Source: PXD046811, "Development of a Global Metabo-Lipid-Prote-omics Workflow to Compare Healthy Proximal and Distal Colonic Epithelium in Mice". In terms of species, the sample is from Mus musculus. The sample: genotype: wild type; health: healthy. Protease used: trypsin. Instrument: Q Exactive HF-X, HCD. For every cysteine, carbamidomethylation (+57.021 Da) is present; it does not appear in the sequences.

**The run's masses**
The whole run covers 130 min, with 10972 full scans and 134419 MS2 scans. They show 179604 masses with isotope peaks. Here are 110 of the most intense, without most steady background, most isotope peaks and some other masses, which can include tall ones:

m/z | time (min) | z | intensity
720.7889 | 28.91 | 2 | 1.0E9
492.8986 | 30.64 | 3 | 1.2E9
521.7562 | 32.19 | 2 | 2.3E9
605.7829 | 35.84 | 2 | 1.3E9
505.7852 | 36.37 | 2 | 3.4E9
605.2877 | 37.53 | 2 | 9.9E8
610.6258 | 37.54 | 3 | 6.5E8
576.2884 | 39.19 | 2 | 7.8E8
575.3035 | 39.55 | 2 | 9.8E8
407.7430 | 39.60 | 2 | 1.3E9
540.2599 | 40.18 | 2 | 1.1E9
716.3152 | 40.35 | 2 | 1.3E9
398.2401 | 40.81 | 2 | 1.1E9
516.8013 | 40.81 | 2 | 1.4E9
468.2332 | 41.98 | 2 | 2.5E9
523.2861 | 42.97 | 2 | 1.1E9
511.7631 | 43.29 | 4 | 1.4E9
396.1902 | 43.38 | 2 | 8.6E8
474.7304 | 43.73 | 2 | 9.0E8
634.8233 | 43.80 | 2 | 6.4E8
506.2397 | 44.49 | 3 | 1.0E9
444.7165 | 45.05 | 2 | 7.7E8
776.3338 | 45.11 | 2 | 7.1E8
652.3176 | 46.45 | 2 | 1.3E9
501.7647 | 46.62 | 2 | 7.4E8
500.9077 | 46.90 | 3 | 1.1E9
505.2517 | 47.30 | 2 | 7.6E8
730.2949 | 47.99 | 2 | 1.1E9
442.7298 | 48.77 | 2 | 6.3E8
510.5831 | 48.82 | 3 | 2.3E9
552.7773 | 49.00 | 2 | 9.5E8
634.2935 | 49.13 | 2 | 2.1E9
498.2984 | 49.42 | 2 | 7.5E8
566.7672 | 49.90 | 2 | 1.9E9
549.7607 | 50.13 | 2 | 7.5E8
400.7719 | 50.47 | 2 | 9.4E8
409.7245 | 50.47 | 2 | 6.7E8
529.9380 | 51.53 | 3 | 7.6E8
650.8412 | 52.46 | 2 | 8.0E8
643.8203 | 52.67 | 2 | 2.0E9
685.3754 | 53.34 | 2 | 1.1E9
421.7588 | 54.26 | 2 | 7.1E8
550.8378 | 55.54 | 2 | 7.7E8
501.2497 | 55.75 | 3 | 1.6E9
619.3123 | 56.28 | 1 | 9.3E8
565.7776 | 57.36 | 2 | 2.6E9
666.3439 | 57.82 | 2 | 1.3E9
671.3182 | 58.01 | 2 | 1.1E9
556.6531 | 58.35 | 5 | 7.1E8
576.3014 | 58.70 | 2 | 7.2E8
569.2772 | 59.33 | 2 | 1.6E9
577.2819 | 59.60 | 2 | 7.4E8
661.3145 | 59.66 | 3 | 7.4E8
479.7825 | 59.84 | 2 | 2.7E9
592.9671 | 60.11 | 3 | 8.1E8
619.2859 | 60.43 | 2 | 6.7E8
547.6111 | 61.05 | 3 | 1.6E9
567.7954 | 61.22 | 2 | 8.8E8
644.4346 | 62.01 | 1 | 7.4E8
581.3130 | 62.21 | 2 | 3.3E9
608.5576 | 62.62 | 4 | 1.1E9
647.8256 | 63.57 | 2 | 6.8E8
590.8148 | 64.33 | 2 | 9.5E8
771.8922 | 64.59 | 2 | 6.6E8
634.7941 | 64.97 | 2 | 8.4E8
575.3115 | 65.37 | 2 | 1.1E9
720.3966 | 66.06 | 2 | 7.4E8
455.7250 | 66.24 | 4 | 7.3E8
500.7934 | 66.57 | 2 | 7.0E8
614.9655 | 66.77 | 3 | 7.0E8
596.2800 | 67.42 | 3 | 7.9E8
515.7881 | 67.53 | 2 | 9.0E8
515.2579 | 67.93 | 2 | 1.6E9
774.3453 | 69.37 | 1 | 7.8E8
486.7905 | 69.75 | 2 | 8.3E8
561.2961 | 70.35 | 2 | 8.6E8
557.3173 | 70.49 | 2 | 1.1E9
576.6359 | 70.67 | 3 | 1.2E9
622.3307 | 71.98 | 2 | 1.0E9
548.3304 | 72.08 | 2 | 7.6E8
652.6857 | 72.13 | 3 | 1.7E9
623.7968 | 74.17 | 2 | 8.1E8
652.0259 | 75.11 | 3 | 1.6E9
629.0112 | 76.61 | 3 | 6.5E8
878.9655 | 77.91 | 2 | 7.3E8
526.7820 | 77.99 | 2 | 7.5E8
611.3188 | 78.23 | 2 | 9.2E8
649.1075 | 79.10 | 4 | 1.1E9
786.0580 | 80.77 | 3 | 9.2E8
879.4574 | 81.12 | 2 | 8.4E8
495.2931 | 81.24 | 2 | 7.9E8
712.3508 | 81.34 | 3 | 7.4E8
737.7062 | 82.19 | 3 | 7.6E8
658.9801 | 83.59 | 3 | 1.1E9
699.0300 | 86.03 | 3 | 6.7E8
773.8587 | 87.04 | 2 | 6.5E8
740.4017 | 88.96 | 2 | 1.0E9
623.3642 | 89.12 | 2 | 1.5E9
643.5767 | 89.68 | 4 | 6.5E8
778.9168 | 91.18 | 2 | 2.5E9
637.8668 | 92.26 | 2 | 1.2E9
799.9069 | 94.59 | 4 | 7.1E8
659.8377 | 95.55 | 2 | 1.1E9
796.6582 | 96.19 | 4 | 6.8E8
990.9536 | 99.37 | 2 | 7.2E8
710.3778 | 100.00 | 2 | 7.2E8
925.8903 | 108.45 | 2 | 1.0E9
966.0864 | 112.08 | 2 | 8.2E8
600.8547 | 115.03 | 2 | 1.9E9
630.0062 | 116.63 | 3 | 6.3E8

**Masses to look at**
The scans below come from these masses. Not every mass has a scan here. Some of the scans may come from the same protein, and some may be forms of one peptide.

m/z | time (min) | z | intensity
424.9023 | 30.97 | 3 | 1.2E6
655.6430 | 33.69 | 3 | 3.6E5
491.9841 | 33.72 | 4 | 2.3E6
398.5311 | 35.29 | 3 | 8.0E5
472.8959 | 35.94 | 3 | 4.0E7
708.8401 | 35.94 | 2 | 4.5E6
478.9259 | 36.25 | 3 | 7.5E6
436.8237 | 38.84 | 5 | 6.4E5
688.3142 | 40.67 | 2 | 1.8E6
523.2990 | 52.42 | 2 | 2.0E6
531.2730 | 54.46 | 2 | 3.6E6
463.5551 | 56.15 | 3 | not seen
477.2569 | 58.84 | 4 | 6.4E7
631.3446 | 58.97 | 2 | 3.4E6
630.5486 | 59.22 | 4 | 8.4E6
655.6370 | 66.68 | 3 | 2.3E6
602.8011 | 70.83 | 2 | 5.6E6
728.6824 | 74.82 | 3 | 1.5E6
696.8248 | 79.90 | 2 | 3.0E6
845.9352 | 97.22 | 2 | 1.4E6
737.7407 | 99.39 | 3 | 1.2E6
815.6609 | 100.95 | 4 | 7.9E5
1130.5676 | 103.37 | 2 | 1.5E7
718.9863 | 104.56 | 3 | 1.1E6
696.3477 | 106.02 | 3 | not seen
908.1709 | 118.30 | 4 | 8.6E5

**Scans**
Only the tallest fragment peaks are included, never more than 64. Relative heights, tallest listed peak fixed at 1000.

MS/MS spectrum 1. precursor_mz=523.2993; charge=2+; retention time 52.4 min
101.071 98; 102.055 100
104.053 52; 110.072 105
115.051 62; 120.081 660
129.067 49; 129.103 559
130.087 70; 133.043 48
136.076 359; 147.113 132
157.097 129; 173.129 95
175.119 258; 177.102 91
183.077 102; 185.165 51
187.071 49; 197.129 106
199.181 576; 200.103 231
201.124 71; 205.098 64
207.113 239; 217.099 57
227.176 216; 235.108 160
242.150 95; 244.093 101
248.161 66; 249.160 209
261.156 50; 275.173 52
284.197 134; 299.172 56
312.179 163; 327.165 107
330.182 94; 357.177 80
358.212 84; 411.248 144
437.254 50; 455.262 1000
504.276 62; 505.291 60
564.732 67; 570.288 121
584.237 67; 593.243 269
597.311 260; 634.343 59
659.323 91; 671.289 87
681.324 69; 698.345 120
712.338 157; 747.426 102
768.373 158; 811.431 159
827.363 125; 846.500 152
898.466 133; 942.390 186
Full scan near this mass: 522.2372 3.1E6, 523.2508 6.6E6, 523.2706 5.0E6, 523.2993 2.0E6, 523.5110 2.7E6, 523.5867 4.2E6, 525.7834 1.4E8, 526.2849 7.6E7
Ion assignments: y1 at 147.11, y6 at 634.34, y7 at 747.43, y8 at 846.50, b2 at 200.10, b3 at 299.17, y1-H2O at 129.10, y1-NH3 at 130.09, b2-NH3 at 183.08, imm Q at 101.07
Matches:
  AQVIDTTIGK: 90%
Source protein: Cadherin 19, type 2 (Cdh19, E9Q3A7)
Probable co-eluting peptide: ILGVGGEDDDGEVHR (3+), giving y1 at 175.12, b2 at 227.18, b3 at 284.20, y2 at 312.18, y3 at 411.25, y5 at 597.31, y6 at 712.34, y7 at 827.36, y8 at 942.39

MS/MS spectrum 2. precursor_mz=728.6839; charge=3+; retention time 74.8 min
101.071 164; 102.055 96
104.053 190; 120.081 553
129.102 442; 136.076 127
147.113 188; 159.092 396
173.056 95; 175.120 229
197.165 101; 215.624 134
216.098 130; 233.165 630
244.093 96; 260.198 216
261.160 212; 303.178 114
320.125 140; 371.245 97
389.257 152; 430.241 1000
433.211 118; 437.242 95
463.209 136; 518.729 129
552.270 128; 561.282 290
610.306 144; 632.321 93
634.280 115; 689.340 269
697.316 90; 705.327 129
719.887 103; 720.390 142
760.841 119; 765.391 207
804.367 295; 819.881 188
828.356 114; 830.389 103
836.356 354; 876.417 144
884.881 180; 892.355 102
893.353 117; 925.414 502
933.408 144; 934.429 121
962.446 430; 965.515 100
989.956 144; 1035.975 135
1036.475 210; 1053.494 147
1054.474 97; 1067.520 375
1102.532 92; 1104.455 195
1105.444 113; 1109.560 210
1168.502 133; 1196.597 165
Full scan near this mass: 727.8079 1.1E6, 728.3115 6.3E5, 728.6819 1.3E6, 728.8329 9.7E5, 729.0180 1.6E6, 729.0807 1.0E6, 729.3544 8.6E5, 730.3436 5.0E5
Ion assignments: y1 at 175.12, y2 at 303.18, y5 at 634.28, y7 at 828.36, y8 at 925.41, y8 2+ at 463.21, y10 at 1168.50, y12 2+ at 705.33, y14 2+ at 819.88, y15 2+ at 876.42, y17 2+ at 962.45, y18 2+ at 1035.98, b2 at 261.16, b4 at 433.21, y9-NH3 2+ at 518.73, y13-NH3 2+ at 760.84, a2 at 233.17, internal FGD at 320.13, imm Q at 101.07, imm E at 102.06, imm F at 120.08, y18 2+ iso1 at 1036.48
Matches:
  IFGDLTQQLDQPGHSDEQR: 99%
Source protein: Bridging integrator 3 (Bin3, Q9JI08)

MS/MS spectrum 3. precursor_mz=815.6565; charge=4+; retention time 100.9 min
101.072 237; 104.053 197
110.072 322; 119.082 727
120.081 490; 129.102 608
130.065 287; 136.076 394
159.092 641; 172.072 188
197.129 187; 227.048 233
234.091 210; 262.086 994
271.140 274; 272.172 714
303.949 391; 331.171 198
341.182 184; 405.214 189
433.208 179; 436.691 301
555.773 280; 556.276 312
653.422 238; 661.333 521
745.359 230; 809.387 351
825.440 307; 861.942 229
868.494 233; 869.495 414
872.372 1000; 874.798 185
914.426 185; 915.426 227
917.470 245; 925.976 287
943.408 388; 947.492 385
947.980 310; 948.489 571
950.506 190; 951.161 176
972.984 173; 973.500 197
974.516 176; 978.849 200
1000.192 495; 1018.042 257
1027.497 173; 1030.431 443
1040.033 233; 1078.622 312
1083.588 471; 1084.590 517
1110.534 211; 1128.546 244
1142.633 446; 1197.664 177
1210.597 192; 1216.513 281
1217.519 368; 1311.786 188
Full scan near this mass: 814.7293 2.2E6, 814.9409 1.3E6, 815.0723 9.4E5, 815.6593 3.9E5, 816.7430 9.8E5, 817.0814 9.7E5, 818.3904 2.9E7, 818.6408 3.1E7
Ion assignments: y5 at 661.33, y5 2+ at 331.17, y10 at 1142.63, y15 2+ at 861.94, y16 2+ at 925.98, y18 2+ at 1018.04, y22 3+ at 825.44, y25 3+ at 951.16, y26 3+ at 1000.19, b2 at 262.09, y10-CH4SO at 1078.62, y16-NH3 2+ at 917.47, a2 at 234.09, internal PDK at 341.18, imm Q at 101.07, imm M at 104.05, imm H at 110.07, imm F at 120.08
Matches:
  TCFETFPDKVAIQLNDTHPALSIPELM(+15.99)R: 90%
Source protein: Glycogen phosphorylase, brain form (Pygb, Q8CI94)

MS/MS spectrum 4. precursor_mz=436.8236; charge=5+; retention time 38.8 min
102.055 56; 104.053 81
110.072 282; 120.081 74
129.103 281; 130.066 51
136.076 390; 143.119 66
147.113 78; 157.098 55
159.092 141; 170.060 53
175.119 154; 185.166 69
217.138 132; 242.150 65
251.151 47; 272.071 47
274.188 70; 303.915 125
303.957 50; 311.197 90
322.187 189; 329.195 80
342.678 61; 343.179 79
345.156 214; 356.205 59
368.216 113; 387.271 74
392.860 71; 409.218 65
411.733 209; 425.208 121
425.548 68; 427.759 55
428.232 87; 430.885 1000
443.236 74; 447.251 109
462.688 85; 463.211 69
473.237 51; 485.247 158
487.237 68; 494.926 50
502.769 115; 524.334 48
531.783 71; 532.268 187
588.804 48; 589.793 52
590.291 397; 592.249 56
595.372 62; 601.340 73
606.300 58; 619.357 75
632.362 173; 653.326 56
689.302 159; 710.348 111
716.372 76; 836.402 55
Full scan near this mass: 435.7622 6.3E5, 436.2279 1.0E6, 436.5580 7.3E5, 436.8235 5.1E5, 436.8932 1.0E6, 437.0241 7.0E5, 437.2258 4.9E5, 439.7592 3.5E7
Ion assignments: y1 at 175.12, y2 at 274.19, y3 at 387.27, y4 at 524.33, y5 2+ at 311.20, y7 2+ at 368.22, y8 2+ at 411.73, y9 2+ at 447.25, b3 at 356.21, b4 at 485.25, b7 at 836.40, b8 2+ at 487.24, y10-NH3 2+ at 502.77, imm E at 102.06, imm H at 110.07, imm W at 159.09
Matches:
  ARQEVDHHWQASGGPHIVR: 99%
Source protein: MAP kinase-activated protein kinase 3 (Mapkapk3, Q3UMW7)

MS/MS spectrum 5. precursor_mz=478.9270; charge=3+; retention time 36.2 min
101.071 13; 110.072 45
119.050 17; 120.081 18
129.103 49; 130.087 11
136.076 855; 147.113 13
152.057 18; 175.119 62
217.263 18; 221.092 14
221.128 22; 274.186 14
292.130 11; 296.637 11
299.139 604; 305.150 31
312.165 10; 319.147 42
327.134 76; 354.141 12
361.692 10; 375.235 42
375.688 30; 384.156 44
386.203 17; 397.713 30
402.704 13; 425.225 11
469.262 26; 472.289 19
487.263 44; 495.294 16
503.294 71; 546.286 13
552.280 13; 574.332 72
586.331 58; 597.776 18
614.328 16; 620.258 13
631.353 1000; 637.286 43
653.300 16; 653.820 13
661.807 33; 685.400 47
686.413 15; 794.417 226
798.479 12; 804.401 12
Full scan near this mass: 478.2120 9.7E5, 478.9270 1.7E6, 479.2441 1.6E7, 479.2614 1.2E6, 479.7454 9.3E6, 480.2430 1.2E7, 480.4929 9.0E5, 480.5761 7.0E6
Ion assignments: y1 at 175.12, y5 at 487.26, y6 at 586.33, y7 at 685.40, y8 at 798.48, b5 at 637.29, b5 2+ at 319.15, b6 2+ at 375.69, b7 2+ at 425.23, y3-NH3 at 312.17, b5-NH3 at 620.26, imm H at 110.07
Matches:
  KNCPHIVVGTPGR: 90%
Source protein: Spliceosome RNA helicase Ddx39b (Ddx39b, Q9Z1N5)
Probable co-eluting peptide: YYGAQTVR (2+), giving y2 at 274.19, b2 at 327.13, y3 at 375.24, b3 at 384.16, y4 at 503.29, y5 at 574.33, y6 at 631.35, y7 at 794.42

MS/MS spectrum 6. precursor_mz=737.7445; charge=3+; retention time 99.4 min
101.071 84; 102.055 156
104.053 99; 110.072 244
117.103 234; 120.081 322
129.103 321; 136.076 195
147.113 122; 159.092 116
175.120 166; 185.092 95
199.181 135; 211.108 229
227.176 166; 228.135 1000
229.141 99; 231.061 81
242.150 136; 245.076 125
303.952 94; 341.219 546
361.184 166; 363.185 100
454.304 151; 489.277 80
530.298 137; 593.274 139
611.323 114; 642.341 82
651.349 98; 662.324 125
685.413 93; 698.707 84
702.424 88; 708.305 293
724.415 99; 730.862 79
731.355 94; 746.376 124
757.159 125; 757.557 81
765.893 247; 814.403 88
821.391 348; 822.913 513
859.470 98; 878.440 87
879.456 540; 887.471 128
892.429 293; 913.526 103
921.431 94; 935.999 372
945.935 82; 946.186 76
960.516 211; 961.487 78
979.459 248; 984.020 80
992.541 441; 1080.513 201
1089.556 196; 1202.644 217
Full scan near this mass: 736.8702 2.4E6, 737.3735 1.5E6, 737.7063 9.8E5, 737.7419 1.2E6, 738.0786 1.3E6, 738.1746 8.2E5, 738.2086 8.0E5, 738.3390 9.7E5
Ion assignments: y1 at 175.12, y3 at 361.18, y4 at 489.28, y6 at 746.38, y7 at 859.47, y8 at 960.52, y9 at 1089.56, y10 at 1202.64, y14 2+ at 765.89, y15 2+ at 822.91, y16 2+ at 879.46, y17 2+ at 936.00, y18 2+ at 992.54, b2 at 228.14, b3 at 341.22, b4 at 454.30, y15-NH3 2+ at 814.40, y18-NH3 2+ at 984.02, b2-NH3 at 211.11, internal LL-CO at 199.18, internal LL at 227.18, internal QL at 242.15, imm Q at 101.07, imm E at 102.06
Matches:
  VQLLLNGGDVLETLQEKGER: 90%
Source protein: Glutamate--cysteine ligase catalytic subunit (Gclc, P97494)

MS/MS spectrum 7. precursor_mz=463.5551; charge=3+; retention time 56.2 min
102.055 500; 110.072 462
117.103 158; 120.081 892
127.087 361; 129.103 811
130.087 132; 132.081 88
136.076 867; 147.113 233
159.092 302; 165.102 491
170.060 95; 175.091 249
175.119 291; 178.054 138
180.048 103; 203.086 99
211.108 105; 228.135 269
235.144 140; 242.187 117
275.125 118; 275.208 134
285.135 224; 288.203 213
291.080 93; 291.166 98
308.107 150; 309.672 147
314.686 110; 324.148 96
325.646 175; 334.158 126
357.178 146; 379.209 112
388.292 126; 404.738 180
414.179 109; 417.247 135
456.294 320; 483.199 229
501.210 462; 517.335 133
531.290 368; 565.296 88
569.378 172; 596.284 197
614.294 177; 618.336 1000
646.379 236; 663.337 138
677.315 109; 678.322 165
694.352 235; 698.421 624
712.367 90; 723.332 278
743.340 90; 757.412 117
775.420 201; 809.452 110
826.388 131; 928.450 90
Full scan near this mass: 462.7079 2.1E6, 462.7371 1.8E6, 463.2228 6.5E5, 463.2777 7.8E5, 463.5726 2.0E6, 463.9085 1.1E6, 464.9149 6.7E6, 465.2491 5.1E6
Ion assignments: none
Matches: unidentified
Several fragments fit a peptide of similar m/z: HFESLEEELKK (3+), giving y1 at 147.11, y2 at 275.21, b2 at 285.14, y3 at 388.29, b3 at 414.18, b4 at 501.21, y4 at 517.34, b5 at 614.29, y5 at 646.38, b6 at 743.34, y6 at 775.42

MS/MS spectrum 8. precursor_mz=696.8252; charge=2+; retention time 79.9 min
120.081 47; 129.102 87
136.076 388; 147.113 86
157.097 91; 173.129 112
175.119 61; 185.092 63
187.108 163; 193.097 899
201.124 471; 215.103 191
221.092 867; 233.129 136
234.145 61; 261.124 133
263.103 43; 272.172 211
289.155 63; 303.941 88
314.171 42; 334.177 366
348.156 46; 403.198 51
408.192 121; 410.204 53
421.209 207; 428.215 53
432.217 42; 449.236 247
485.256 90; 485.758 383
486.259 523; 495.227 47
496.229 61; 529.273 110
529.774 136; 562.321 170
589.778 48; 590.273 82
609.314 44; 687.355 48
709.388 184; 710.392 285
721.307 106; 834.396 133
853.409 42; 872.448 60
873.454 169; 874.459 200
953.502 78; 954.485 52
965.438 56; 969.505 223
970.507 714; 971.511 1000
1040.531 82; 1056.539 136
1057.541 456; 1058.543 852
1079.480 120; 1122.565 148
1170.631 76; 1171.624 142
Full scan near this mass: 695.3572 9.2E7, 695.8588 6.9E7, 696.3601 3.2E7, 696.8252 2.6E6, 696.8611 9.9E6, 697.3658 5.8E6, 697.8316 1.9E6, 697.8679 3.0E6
Ion assignments: y1 at 175.12, y4 at 590.27, y5 at 721.31, y6 at 834.40, y7 at 965.44, y8 at 1079.48, y9 2+ at 589.78, b2 at 215.10, b3 at 314.17, b4 at 428.22, b4-H2O at 410.20, a2 at 187.11, imm Y at 136.08
Matches:
  DVVNMLMYHDR: 90%
Source protein: Glycogen phosphorylase, brain form (Pygb, Q8CI94)

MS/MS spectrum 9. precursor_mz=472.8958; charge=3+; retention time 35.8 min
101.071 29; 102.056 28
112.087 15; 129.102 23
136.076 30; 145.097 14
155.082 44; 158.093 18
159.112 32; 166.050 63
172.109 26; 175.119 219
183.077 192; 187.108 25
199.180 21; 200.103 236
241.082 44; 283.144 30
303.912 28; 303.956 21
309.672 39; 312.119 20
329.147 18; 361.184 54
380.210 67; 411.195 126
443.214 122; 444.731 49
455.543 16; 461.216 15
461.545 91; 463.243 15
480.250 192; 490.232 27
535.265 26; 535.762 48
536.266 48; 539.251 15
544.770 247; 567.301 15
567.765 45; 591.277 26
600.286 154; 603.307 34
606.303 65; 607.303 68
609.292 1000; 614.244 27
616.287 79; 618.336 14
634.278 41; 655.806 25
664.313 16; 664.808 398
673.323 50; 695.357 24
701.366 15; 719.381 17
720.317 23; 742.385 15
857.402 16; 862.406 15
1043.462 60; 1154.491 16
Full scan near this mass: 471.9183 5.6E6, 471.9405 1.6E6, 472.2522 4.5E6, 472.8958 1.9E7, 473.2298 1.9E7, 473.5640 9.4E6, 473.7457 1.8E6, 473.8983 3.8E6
Ion assignments: y1 at 175.12, y3 at 361.18, y5 at 603.31, y6 2+ at 380.21, y7 2+ at 444.73, y8 2+ at 480.25, y9 2+ at 544.77, y10 2+ at 609.29, y11 2+ at 673.32, b2 at 200.10, b3 at 329.15, y1-NH3 at 158.09, y6-NH3 at 742.39, y9-H2O 2+ at 535.76, y10-H2O 2+ at 600.29, y11-H2O 2+ at 664.31, y11-NH3 2+ at 664.81, b2-NH3 at 183.08, b3-NH3 at 312.12, a2 at 172.11, imm Q at 101.07, imm E at 102.06, imm R-NH3 at 112.09, y9-H2O 2+ iso1 at 536.27
Matches:
  AQEEAERLEADR: 99%
Source protein: Ezrin (Ezr, P26040)
Probable co-eluting peptide: QRPGQQIATCVR (3+), giving y4 at 535.27, b5 at 567.30, y5 at 606.30, b6 at 695.36

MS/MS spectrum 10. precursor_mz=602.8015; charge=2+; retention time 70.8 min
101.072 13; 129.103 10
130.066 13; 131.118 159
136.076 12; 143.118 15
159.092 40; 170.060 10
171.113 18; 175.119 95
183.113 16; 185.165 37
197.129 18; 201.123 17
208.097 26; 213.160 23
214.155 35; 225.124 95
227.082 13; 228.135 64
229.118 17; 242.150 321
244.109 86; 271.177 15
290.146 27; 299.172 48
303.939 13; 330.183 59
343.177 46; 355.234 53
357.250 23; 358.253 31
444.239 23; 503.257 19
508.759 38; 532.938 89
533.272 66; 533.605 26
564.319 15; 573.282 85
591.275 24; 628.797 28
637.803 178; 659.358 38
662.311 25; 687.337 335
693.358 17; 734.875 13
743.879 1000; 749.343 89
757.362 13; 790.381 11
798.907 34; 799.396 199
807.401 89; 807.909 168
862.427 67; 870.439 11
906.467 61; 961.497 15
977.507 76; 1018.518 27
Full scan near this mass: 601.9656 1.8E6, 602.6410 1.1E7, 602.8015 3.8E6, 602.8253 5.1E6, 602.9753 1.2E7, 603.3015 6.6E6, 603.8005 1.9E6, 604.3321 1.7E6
Ion assignments: y1 at 175.12, y2 at 290.15, y5 at 591.28, y6 at 662.31, y7 at 749.34, y8 at 862.43, y9 at 961.50, y10 at 1018.52, b2 at 244.11, b3 at 343.18, imm W at 159.09
Matches:
  WGVISASVDDR: 90%
Source protein: Glutamate--cysteine ligase catalytic subunit (Gclc, P97494)
Probable co-eluting peptide: GAVAVNEEFLR (2+), giving b3 at 228.14, b4 at 299.17, y4 at 564.32, y5 at 693.36, y6 at 807.40, y7 at 906.47, y8 at 977.51

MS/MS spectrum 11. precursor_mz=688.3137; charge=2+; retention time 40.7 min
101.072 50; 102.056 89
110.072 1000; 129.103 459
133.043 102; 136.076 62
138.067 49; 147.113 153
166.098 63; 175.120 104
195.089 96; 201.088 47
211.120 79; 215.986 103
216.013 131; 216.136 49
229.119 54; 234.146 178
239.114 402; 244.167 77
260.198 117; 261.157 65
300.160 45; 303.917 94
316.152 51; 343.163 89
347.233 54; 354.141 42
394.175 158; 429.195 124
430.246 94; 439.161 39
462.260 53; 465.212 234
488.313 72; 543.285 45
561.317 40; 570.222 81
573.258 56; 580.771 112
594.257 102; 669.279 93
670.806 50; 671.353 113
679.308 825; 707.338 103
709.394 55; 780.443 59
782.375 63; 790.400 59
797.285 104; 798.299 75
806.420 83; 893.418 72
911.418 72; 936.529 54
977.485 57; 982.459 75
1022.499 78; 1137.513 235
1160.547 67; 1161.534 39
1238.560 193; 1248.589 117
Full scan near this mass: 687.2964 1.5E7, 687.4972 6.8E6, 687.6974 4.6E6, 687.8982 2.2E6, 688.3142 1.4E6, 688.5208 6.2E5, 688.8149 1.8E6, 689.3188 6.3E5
Ion assignments: y1 at 147.11, y2 at 234.15, y3 at 394.18, y4 at 465.21, y5 at 594.26, y6 at 707.34, y7 at 806.42, y9 at 1022.50, y10 at 1137.51, y11 at 1238.56, b2 at 239.11, b3 at 354.14, b5 at 570.22, b6 at 669.28, b7 at 782.38, b8 at 911.42, b9 at 982.46, y1-H2O at 129.10, y2-H2O at 216.14, a2 at 211.12, prec-H2O 2+ at 679.31, internal EA at 201.09, internal TDV at 316.15, imm E at 102.06, imm H at 110.07, imm C(cam) at 133.04
Matches:
  HTDTDVLEACSK: 99%
Source protein: Cohesin subunit SA-2 (Stag2, O35638)

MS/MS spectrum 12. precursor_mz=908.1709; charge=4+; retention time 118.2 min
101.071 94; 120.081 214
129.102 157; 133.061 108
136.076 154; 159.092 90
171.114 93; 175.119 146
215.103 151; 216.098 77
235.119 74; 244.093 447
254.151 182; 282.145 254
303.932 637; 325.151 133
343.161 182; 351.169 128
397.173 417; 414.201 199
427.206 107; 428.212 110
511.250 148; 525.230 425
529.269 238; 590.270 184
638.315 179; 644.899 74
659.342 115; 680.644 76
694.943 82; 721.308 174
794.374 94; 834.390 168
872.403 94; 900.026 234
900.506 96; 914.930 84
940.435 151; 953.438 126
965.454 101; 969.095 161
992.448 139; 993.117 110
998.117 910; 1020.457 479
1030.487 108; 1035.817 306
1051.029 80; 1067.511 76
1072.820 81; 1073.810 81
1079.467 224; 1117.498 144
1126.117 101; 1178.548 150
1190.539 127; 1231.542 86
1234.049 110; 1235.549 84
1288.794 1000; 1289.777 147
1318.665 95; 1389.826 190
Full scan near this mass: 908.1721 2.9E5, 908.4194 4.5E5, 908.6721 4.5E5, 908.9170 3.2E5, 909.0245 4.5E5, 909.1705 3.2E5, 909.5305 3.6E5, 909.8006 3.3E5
Compared with scan 8, the neutral mass is about 2237.02 Da heavier. The peaks in common include that scan's y1, y4, y5, y6 and y8.
Ion assignments: y1 at 175.12, y3 at 427.21, y4 at 590.27, y5 at 721.31, y6 at 834.39, y8 at 1079.47, y9 at 1178.55, y16 2+ at 1020.46, y16 3+ at 680.64, y19 2+ at 1190.54, y20 2+ at 1234.05, y24 3+ at 969.10, y25 3+ at 998.12, y26 3+ at 1035.82, b3 at 282.15, b4 at 397.17, b5 at 525.23, b6 at 638.32, b8-H2O at 794.37, a3 at 254.15, internal AV at 171.11, internal VD at 215.10, internal DQ-CO at 216.10, internal DQ at 244.09, internal VDQ at 343.16, internal AVDQ at 414.20, internal SPKD at 428.21, imm Q at 101.07, imm F at 120.08, imm Y at 136.08
Matches:
  (-17.03)-QAVDQISSGFFSPKDPDCFKDVVNMLMYHDR: 99%
Source protein: Glycogen phosphorylase, brain form (Pygb, Q8CI94)

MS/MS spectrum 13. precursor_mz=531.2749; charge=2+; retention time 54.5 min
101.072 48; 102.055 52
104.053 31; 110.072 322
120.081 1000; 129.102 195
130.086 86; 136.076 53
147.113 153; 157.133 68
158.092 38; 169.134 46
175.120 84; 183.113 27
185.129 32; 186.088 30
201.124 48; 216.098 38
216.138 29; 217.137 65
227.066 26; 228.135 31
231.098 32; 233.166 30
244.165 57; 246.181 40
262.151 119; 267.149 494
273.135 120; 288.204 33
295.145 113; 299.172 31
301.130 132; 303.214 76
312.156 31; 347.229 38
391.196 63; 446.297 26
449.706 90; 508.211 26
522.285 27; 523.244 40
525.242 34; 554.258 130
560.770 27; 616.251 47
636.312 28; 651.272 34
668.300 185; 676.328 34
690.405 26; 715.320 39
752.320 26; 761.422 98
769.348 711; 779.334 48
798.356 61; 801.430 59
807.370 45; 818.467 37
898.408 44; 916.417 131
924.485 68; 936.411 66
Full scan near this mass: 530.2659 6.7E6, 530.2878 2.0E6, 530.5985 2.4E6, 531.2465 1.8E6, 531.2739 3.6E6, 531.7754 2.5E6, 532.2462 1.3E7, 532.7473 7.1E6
Ion assignments: y1 at 147.11, y2 at 246.18, y3 at 347.23, y4 at 446.30, y6 at 761.42, y7 at 924.49, b2 at 301.13, b4 at 616.25, b5 at 715.32, y1-H2O at 129.10, y1-NH3 at 130.09, b6-H2O at 798.36, a2 at 273.14, imm E at 102.06, imm H at 110.07, imm Y at 136.08
Matches:
  HYWEVTVK: 99%
Source protein: SPRY domain-containing protein 4 (Spryd4, Q91WK1)
Probable co-eluting peptide: FFTNYESR (2+), giving y1 at 175.12, y2 at 262.15, b2 at 295.15, y3 at 391.20, y4 at 554.26, y5 at 668.30, y6 at 769.35, y7 at 916.42

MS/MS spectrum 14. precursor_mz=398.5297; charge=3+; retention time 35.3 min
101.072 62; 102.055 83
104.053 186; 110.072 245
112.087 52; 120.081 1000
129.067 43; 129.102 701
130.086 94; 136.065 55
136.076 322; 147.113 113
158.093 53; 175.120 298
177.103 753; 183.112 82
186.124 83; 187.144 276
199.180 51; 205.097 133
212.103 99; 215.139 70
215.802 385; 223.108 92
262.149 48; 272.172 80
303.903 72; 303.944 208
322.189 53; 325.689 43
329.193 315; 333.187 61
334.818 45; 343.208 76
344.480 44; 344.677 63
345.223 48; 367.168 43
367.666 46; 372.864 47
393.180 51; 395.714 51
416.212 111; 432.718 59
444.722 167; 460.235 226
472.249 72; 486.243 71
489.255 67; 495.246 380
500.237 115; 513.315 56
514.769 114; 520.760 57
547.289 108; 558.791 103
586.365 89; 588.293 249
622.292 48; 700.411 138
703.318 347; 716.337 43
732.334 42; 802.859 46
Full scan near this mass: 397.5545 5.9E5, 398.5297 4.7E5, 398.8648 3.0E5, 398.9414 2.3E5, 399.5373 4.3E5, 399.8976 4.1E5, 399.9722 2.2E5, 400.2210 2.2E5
Ion assignments: y1 at 175.12, y2 at 272.17, y3 at 329.19, y4 at 460.24, y6 at 588.29, y7 at 703.32, y8 2+ at 416.21, y9 2+ at 444.72, y10 2+ at 495.25, b2 at 205.10, y1-NH3 at 158.09, y10-H2O 2+ at 486.24, b8-H2O at 716.34, a2 at 177.10, internal GA-CO at 101.07, internal GA at 129.07, internal GK at 186.12, imm M at 104.05, imm R-NH3 at 112.09, imm F at 120.08
Matches:
  GFTGKDGAMGPR: 99%
Source protein: Collagen alpha-1(XII) chain (Col12a1, Q60847)

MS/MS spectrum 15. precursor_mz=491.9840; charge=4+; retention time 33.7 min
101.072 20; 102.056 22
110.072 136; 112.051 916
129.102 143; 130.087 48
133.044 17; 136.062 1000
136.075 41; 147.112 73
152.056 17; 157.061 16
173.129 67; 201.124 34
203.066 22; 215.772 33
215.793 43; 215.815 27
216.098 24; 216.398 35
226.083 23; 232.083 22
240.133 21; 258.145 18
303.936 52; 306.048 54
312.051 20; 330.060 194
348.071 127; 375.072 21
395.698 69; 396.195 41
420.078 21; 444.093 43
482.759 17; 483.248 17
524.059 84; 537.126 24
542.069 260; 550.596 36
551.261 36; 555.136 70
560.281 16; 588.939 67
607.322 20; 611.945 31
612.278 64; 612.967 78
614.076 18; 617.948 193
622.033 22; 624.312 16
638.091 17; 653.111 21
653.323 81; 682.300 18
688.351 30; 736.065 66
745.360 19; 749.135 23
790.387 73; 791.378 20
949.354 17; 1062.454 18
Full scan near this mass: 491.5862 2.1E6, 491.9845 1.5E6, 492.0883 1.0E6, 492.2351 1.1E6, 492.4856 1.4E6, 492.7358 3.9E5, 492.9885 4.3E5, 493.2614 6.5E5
Ion assignments: y1 at 147.11, y6 at 653.32, y7 at 790.39, y7 2+ at 395.70, y11 2+ at 624.31, y12 2+ at 688.35, y14 3+ at 550.60, y15 3+ at 588.94, y16 3+ at 617.95, b2 at 201.12, b9 at 1062.45, y1-H2O at 129.10, y1-NH3 at 130.09, y2-NH3 at 258.15, a2 at 173.13, imm Q at 101.07, imm E at 102.06, imm H at 110.07, imm C(cam) at 133.04, imm Y at 136.08
Matches:
  LSDCNKENTLHGYGTQK: 99%
Source protein: TRIO and F-actin-binding protein (Triobp, Q99KW3)

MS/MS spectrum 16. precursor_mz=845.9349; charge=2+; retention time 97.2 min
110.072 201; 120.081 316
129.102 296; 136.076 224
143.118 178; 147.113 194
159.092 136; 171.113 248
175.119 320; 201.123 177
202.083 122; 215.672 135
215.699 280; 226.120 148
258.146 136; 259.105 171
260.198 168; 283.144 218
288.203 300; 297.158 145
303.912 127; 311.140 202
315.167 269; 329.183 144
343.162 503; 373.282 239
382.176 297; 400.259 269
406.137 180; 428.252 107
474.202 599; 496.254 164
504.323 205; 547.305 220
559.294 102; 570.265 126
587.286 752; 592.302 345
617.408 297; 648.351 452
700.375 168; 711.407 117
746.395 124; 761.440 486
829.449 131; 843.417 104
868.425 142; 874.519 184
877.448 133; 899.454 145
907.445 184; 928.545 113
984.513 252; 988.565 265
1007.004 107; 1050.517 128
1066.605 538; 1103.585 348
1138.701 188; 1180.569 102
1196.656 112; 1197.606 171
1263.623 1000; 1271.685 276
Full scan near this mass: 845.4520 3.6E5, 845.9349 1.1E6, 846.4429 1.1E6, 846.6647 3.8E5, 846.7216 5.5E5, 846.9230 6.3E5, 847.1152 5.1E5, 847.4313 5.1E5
Ion assignments: y1 at 175.12, y2 at 288.20, y4 at 547.31, y5 at 648.35, y6 at 761.44, y7 at 874.52, y8 at 988.57, y9 at 1103.59, y10 at 1263.62, b2 at 171.11, b3 at 258.15, b4 at 315.17, b5 at 428.25, b4-H2O at 297.16, a2 at 143.12, a5 at 400.26, internal ASGI at 329.18, internal DNL at 343.16
Matches:
  VASGICDNLLTCVIR: 99%
Source protein: Phosphopantothenoylcysteine decarboxylase (Ppcdc, Q8BZB2)

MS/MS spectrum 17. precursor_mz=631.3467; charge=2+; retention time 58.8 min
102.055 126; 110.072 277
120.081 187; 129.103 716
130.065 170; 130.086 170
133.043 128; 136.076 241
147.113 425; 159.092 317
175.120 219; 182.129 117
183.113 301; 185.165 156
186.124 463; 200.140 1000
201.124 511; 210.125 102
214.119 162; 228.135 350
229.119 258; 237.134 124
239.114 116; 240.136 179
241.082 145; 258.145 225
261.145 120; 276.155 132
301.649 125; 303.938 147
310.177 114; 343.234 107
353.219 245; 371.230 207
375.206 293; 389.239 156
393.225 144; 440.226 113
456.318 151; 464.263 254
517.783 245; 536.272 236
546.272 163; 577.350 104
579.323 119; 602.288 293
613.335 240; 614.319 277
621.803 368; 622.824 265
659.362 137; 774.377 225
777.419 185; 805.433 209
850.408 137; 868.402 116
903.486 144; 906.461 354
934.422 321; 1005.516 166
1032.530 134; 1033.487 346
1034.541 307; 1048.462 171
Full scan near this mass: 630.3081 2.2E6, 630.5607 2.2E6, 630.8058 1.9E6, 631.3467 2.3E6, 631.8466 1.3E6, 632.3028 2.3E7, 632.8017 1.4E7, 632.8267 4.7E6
Ion assignments: y1 at 147.11, y2 at 276.16, y3 at 389.24, y7 at 777.42, y8 at 906.46, y9 2+ at 517.78, b2 at 228.14, b7 at 774.38, y1-H2O at 129.10, y1-NH3 at 130.09, y2-H2O at 258.15, y3-H2O at 371.23, b2-H2O at 210.13, a2 at 200.14, prec-NH3 2+ at 622.82, imm E at 102.06
Matches:
  NLKESMAVLEK: 99%
Source protein: Calcium-binding protein 39 (Cab39, Q06138)
Probable co-eluting peptide: EEAENNLAAFR (2+), giving y1 at 175.12, y3 at 393.23, y4 at 464.26, y5 at 577.35, y7 at 805.43, y9 at 1005.52

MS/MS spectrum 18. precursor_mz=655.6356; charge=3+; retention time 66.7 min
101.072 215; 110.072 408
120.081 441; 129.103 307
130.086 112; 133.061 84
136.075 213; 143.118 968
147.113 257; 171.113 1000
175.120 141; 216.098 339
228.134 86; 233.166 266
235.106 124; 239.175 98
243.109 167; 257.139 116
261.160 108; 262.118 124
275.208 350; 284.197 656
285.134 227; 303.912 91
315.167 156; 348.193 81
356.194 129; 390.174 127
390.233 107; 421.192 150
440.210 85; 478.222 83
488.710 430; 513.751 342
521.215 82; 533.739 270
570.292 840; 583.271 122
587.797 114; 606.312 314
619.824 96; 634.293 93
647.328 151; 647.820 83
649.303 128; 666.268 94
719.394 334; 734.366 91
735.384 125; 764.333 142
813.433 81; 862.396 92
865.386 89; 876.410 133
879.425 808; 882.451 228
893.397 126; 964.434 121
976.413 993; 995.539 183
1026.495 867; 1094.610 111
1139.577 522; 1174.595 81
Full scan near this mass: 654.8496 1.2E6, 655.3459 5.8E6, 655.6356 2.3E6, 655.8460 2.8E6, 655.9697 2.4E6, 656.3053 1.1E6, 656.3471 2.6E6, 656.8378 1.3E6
Ion assignments: y1 at 175.12, y5 at 649.30, y6 at 764.33, y8 at 976.41, y8 2+ at 488.71, b2 at 262.12, b3 at 390.17, b4 at 521.22, b5 at 634.29, b7 at 876.41, internal LNQ at 356.19, imm Q at 101.07, imm H at 110.07, imm F at 120.08, imm Y at 136.08
Matches:
  FNQMLNQIPN(+0.98)DYHSSR: 40%
Source protein: Collagen alpha-1(XII) chain (Col12a1, Q60847), if the peptide is right

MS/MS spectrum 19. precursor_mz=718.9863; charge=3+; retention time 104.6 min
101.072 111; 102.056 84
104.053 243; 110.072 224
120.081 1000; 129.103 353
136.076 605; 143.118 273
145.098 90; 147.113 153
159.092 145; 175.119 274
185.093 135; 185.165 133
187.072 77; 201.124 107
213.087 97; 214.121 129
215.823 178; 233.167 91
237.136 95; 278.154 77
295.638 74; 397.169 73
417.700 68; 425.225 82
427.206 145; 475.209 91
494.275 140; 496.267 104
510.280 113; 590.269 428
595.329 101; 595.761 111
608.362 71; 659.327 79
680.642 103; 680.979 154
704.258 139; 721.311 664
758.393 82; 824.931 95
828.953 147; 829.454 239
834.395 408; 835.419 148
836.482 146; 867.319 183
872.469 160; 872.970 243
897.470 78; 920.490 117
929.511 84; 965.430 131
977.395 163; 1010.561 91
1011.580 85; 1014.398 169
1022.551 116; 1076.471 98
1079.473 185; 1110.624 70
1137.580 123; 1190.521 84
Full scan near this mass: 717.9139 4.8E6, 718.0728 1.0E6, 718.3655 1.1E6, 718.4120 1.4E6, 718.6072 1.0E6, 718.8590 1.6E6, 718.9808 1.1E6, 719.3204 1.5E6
Against scan 8, the neutral mass is about 762.30 Da heavier. Recurring here: that scan's y1, y4, y5, y6, y7 and y8. Moved by the same mass: scan 8's b2 to 977.40 (b8 here), b3 to 1076.47 (b9 here), b4 to 1190.52 (b10 here).
Ion assignments: y1 at 175.12, y3 at 427.21, y4 at 590.27, y4 2+ at 295.64, y5 at 721.31, y6 at 834.40, y6 2+ at 417.70, y7 at 965.43, y8 at 1079.47, y16 3+ at 680.64, b2 at 213.09, b8 at 977.40, b9 at 1076.47, b10 at 1190.52, b10 2+ at 595.76, a2 at 185.09, internal VN at 214.12, imm M at 104.05, imm H at 110.07, imm F at 120.08, imm Y at 136.08, y16 3+ iso1 at 680.98
Matches:
  DPDCFKDVVNMLMYHDR: 99%
Source protein: Glycogen phosphorylase, brain form (Pygb, Q8CI94)
Probable co-eluting peptide: VHCCFYFISPFGHGLKPLDVAFMK (4+), giving y1 at 147.11, b2 at 237.14, y2 at 278.15, y3 at 425.23, y5 at 595.33, y8 at 920.49, b7 at 1014.40

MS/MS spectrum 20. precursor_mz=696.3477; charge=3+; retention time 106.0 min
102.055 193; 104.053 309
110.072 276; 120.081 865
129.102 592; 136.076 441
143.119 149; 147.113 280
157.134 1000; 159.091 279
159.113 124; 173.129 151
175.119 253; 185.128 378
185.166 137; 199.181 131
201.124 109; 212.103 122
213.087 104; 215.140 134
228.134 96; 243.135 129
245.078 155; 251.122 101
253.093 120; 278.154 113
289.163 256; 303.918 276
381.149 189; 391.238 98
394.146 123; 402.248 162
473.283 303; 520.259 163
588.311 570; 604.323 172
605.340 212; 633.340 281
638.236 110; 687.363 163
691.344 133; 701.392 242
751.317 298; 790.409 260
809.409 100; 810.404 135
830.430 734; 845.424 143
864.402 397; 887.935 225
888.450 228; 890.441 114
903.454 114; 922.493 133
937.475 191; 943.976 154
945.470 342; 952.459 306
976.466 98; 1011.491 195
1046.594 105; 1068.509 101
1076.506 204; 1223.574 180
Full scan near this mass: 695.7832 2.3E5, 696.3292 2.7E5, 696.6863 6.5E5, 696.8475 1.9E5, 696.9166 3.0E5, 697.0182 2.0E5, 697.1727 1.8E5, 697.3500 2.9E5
Ion assignments: y1 at 175.12, y5 at 604.32, y6 at 790.41, y7 at 937.48, y8 at 1068.51, b4 2+ at 289.16, b7 at 890.44, imm E at 102.06, imm M at 104.05, imm F at 120.08, imm Y at 136.08, imm W at 159.09
Matches:
  KWVYPSEQMFWNAMLR via the M+1 peak: 80%
Source protein: Holocytochrome c-type synthase (Hccs, P53702), if the peptide is right

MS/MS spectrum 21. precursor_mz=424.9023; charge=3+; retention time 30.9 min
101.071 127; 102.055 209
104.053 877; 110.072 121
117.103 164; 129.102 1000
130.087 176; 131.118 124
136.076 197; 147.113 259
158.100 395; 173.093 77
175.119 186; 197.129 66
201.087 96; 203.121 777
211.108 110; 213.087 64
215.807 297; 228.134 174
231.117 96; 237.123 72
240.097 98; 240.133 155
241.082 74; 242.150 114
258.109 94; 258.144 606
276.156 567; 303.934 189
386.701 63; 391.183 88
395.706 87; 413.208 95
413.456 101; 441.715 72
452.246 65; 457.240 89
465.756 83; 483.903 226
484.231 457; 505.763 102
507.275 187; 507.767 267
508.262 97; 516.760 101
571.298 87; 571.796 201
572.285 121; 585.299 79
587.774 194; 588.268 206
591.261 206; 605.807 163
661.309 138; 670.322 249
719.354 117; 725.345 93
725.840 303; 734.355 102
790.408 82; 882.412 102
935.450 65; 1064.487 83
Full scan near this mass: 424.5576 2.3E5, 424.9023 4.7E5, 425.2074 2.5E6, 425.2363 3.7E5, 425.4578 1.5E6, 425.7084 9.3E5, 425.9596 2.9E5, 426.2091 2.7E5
Ion assignments: y1 at 175.12, y6 at 790.41, y6 2+ at 395.71, y7 2+ at 452.25, b2 at 242.15, y6-H2O 2+ at 386.70, y8-H2O 2+ at 507.28, y8-NH3 2+ at 507.77, y9-H2O 2+ at 571.30, y9-NH3 2+ at 571.80, imm Q at 101.07, imm E at 102.06
Matches:
  LQQLEEQTKR: 90%
Source protein: Bridging integrator 3 (Bin3, Q9JI08)

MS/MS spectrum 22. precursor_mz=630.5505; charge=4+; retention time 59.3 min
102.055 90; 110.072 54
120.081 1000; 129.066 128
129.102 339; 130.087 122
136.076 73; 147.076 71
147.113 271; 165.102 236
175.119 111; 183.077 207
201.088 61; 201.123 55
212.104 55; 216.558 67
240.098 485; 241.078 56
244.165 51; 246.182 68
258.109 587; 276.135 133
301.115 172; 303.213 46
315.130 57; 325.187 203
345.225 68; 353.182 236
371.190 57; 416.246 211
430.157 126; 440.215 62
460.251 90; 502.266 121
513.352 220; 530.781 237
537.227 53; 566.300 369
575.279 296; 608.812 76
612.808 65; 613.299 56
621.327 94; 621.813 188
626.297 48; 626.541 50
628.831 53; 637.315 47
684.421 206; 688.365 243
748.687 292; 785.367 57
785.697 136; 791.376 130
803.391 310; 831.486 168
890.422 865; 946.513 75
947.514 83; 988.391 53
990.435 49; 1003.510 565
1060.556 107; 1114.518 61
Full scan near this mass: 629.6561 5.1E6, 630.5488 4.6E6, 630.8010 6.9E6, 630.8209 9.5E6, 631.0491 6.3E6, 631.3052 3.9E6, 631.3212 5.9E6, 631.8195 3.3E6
Ion assignments: y1 at 147.11, y2 at 246.18, y10 2+ at 628.83, y18 3+ at 748.69, y19 3+ at 791.38, b2 at 276.14, y1-H2O at 129.10, y1-NH3 at 130.09, prec-NH3 4+ at 626.30, imm E at 102.06, imm F at 120.08, imm Y at 136.08
Matches:
  FQNDRTEDEQFNDEKTYLVK: 90%
Source protein: Calcium-binding protein 39 (Cab39, Q06138)
Probable co-eluting peptide: EQISDIDDAVR (2+), giving y1 at 175.12, b2 at 258.11, y3 at 345.23, b3 at 371.19, y4 at 460.25, y5 at 575.28, y6 at 688.37, y7 at 803.39, y8 at 890.42, y9 at 1003.51

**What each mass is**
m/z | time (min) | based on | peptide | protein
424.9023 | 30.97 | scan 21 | LQQLEEQTKR | Bin3
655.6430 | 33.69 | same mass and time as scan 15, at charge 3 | LSDCNKENTLHGYGTQK | Triobp
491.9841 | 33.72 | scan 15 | LSDCNKENTLHGYGTQK | Triobp
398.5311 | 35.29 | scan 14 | GFTGKDGAMGPR | Col12a1
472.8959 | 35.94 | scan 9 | AQEEAERLEADR | Ezr
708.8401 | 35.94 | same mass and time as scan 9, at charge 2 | AQEEAERLEADR | Ezr
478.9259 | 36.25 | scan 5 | KNCPHIVVGTPGR | Ddx39b
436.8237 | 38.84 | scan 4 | ARQEVDHHWQASGGPHIVR | Mapkapk3
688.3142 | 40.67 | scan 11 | HTDTDVLEACSK | Stag2
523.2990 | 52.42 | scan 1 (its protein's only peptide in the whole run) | AQVIDTTIGK | Cdh19 (rests on one peptide)
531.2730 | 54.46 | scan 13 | HYWEVTVK | Spryd4
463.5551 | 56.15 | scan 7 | unassigned | -
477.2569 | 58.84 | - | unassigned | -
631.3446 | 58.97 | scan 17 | NLKESMAVLEK | Cab39
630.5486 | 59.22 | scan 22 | FQNDRTEDEQFNDEKTYLVK | Cab39
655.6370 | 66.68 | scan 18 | FNQMLNQIPN(+0.98)DYHSSR (only a guess) | Col12a1, if the peptide is right
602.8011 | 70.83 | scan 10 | WGVISASVDDR | Gclc
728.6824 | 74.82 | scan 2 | IFGDLTQQLDQPGHSDEQR | Bin3
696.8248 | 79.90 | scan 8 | DVVNMLMYHDR | Pygb
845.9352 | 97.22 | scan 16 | VASGICDNLLTCVIR | Ppcdc
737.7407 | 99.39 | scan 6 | VQLLLNGGDVLETLQEKGER | Gclc
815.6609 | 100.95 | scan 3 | TCFETFPDKVAIQLNDTHPALSIPELM(+15.99)R | Pygb
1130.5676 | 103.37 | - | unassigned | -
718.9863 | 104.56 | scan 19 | DPDCFKDVVNMLMYHDR | Pygb
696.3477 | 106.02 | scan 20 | KWVYPSEQMFWNAMLR via the M+1 peak (uncertain) | Hccs, if the peptide is right
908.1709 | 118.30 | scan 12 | (-17.03)-QAVDQISSGFFSPKDPDCFKDVVNMLMYHDR | Pygb

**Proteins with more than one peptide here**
- Scans 2 and 21: 2 peptides of Bridging integrator 3 (Bin3, Q9JI08). These scans cover residues 31-40 and 215-233 of its 253 residues.
- Scans 3, 8, 12 and 19: 4 peptides of Glycogen phosphorylase, brain form (Pygb, Q8CI94). These scans cover residues 325-352 and 741-771 of its 843 residues.
- Scans 6 and 10: 2 peptides of Glutamate--cysteine ligase catalytic subunit (Gclc, P97494). These scans cover residues 65-84 and 297-307 of its 637 residues.
- Scans 17 and 22: 2 peptides of Calcium-binding protein 39 (Cab39, Q06138). These scans cover residues 18-28 and 309-328 of its 341 residues.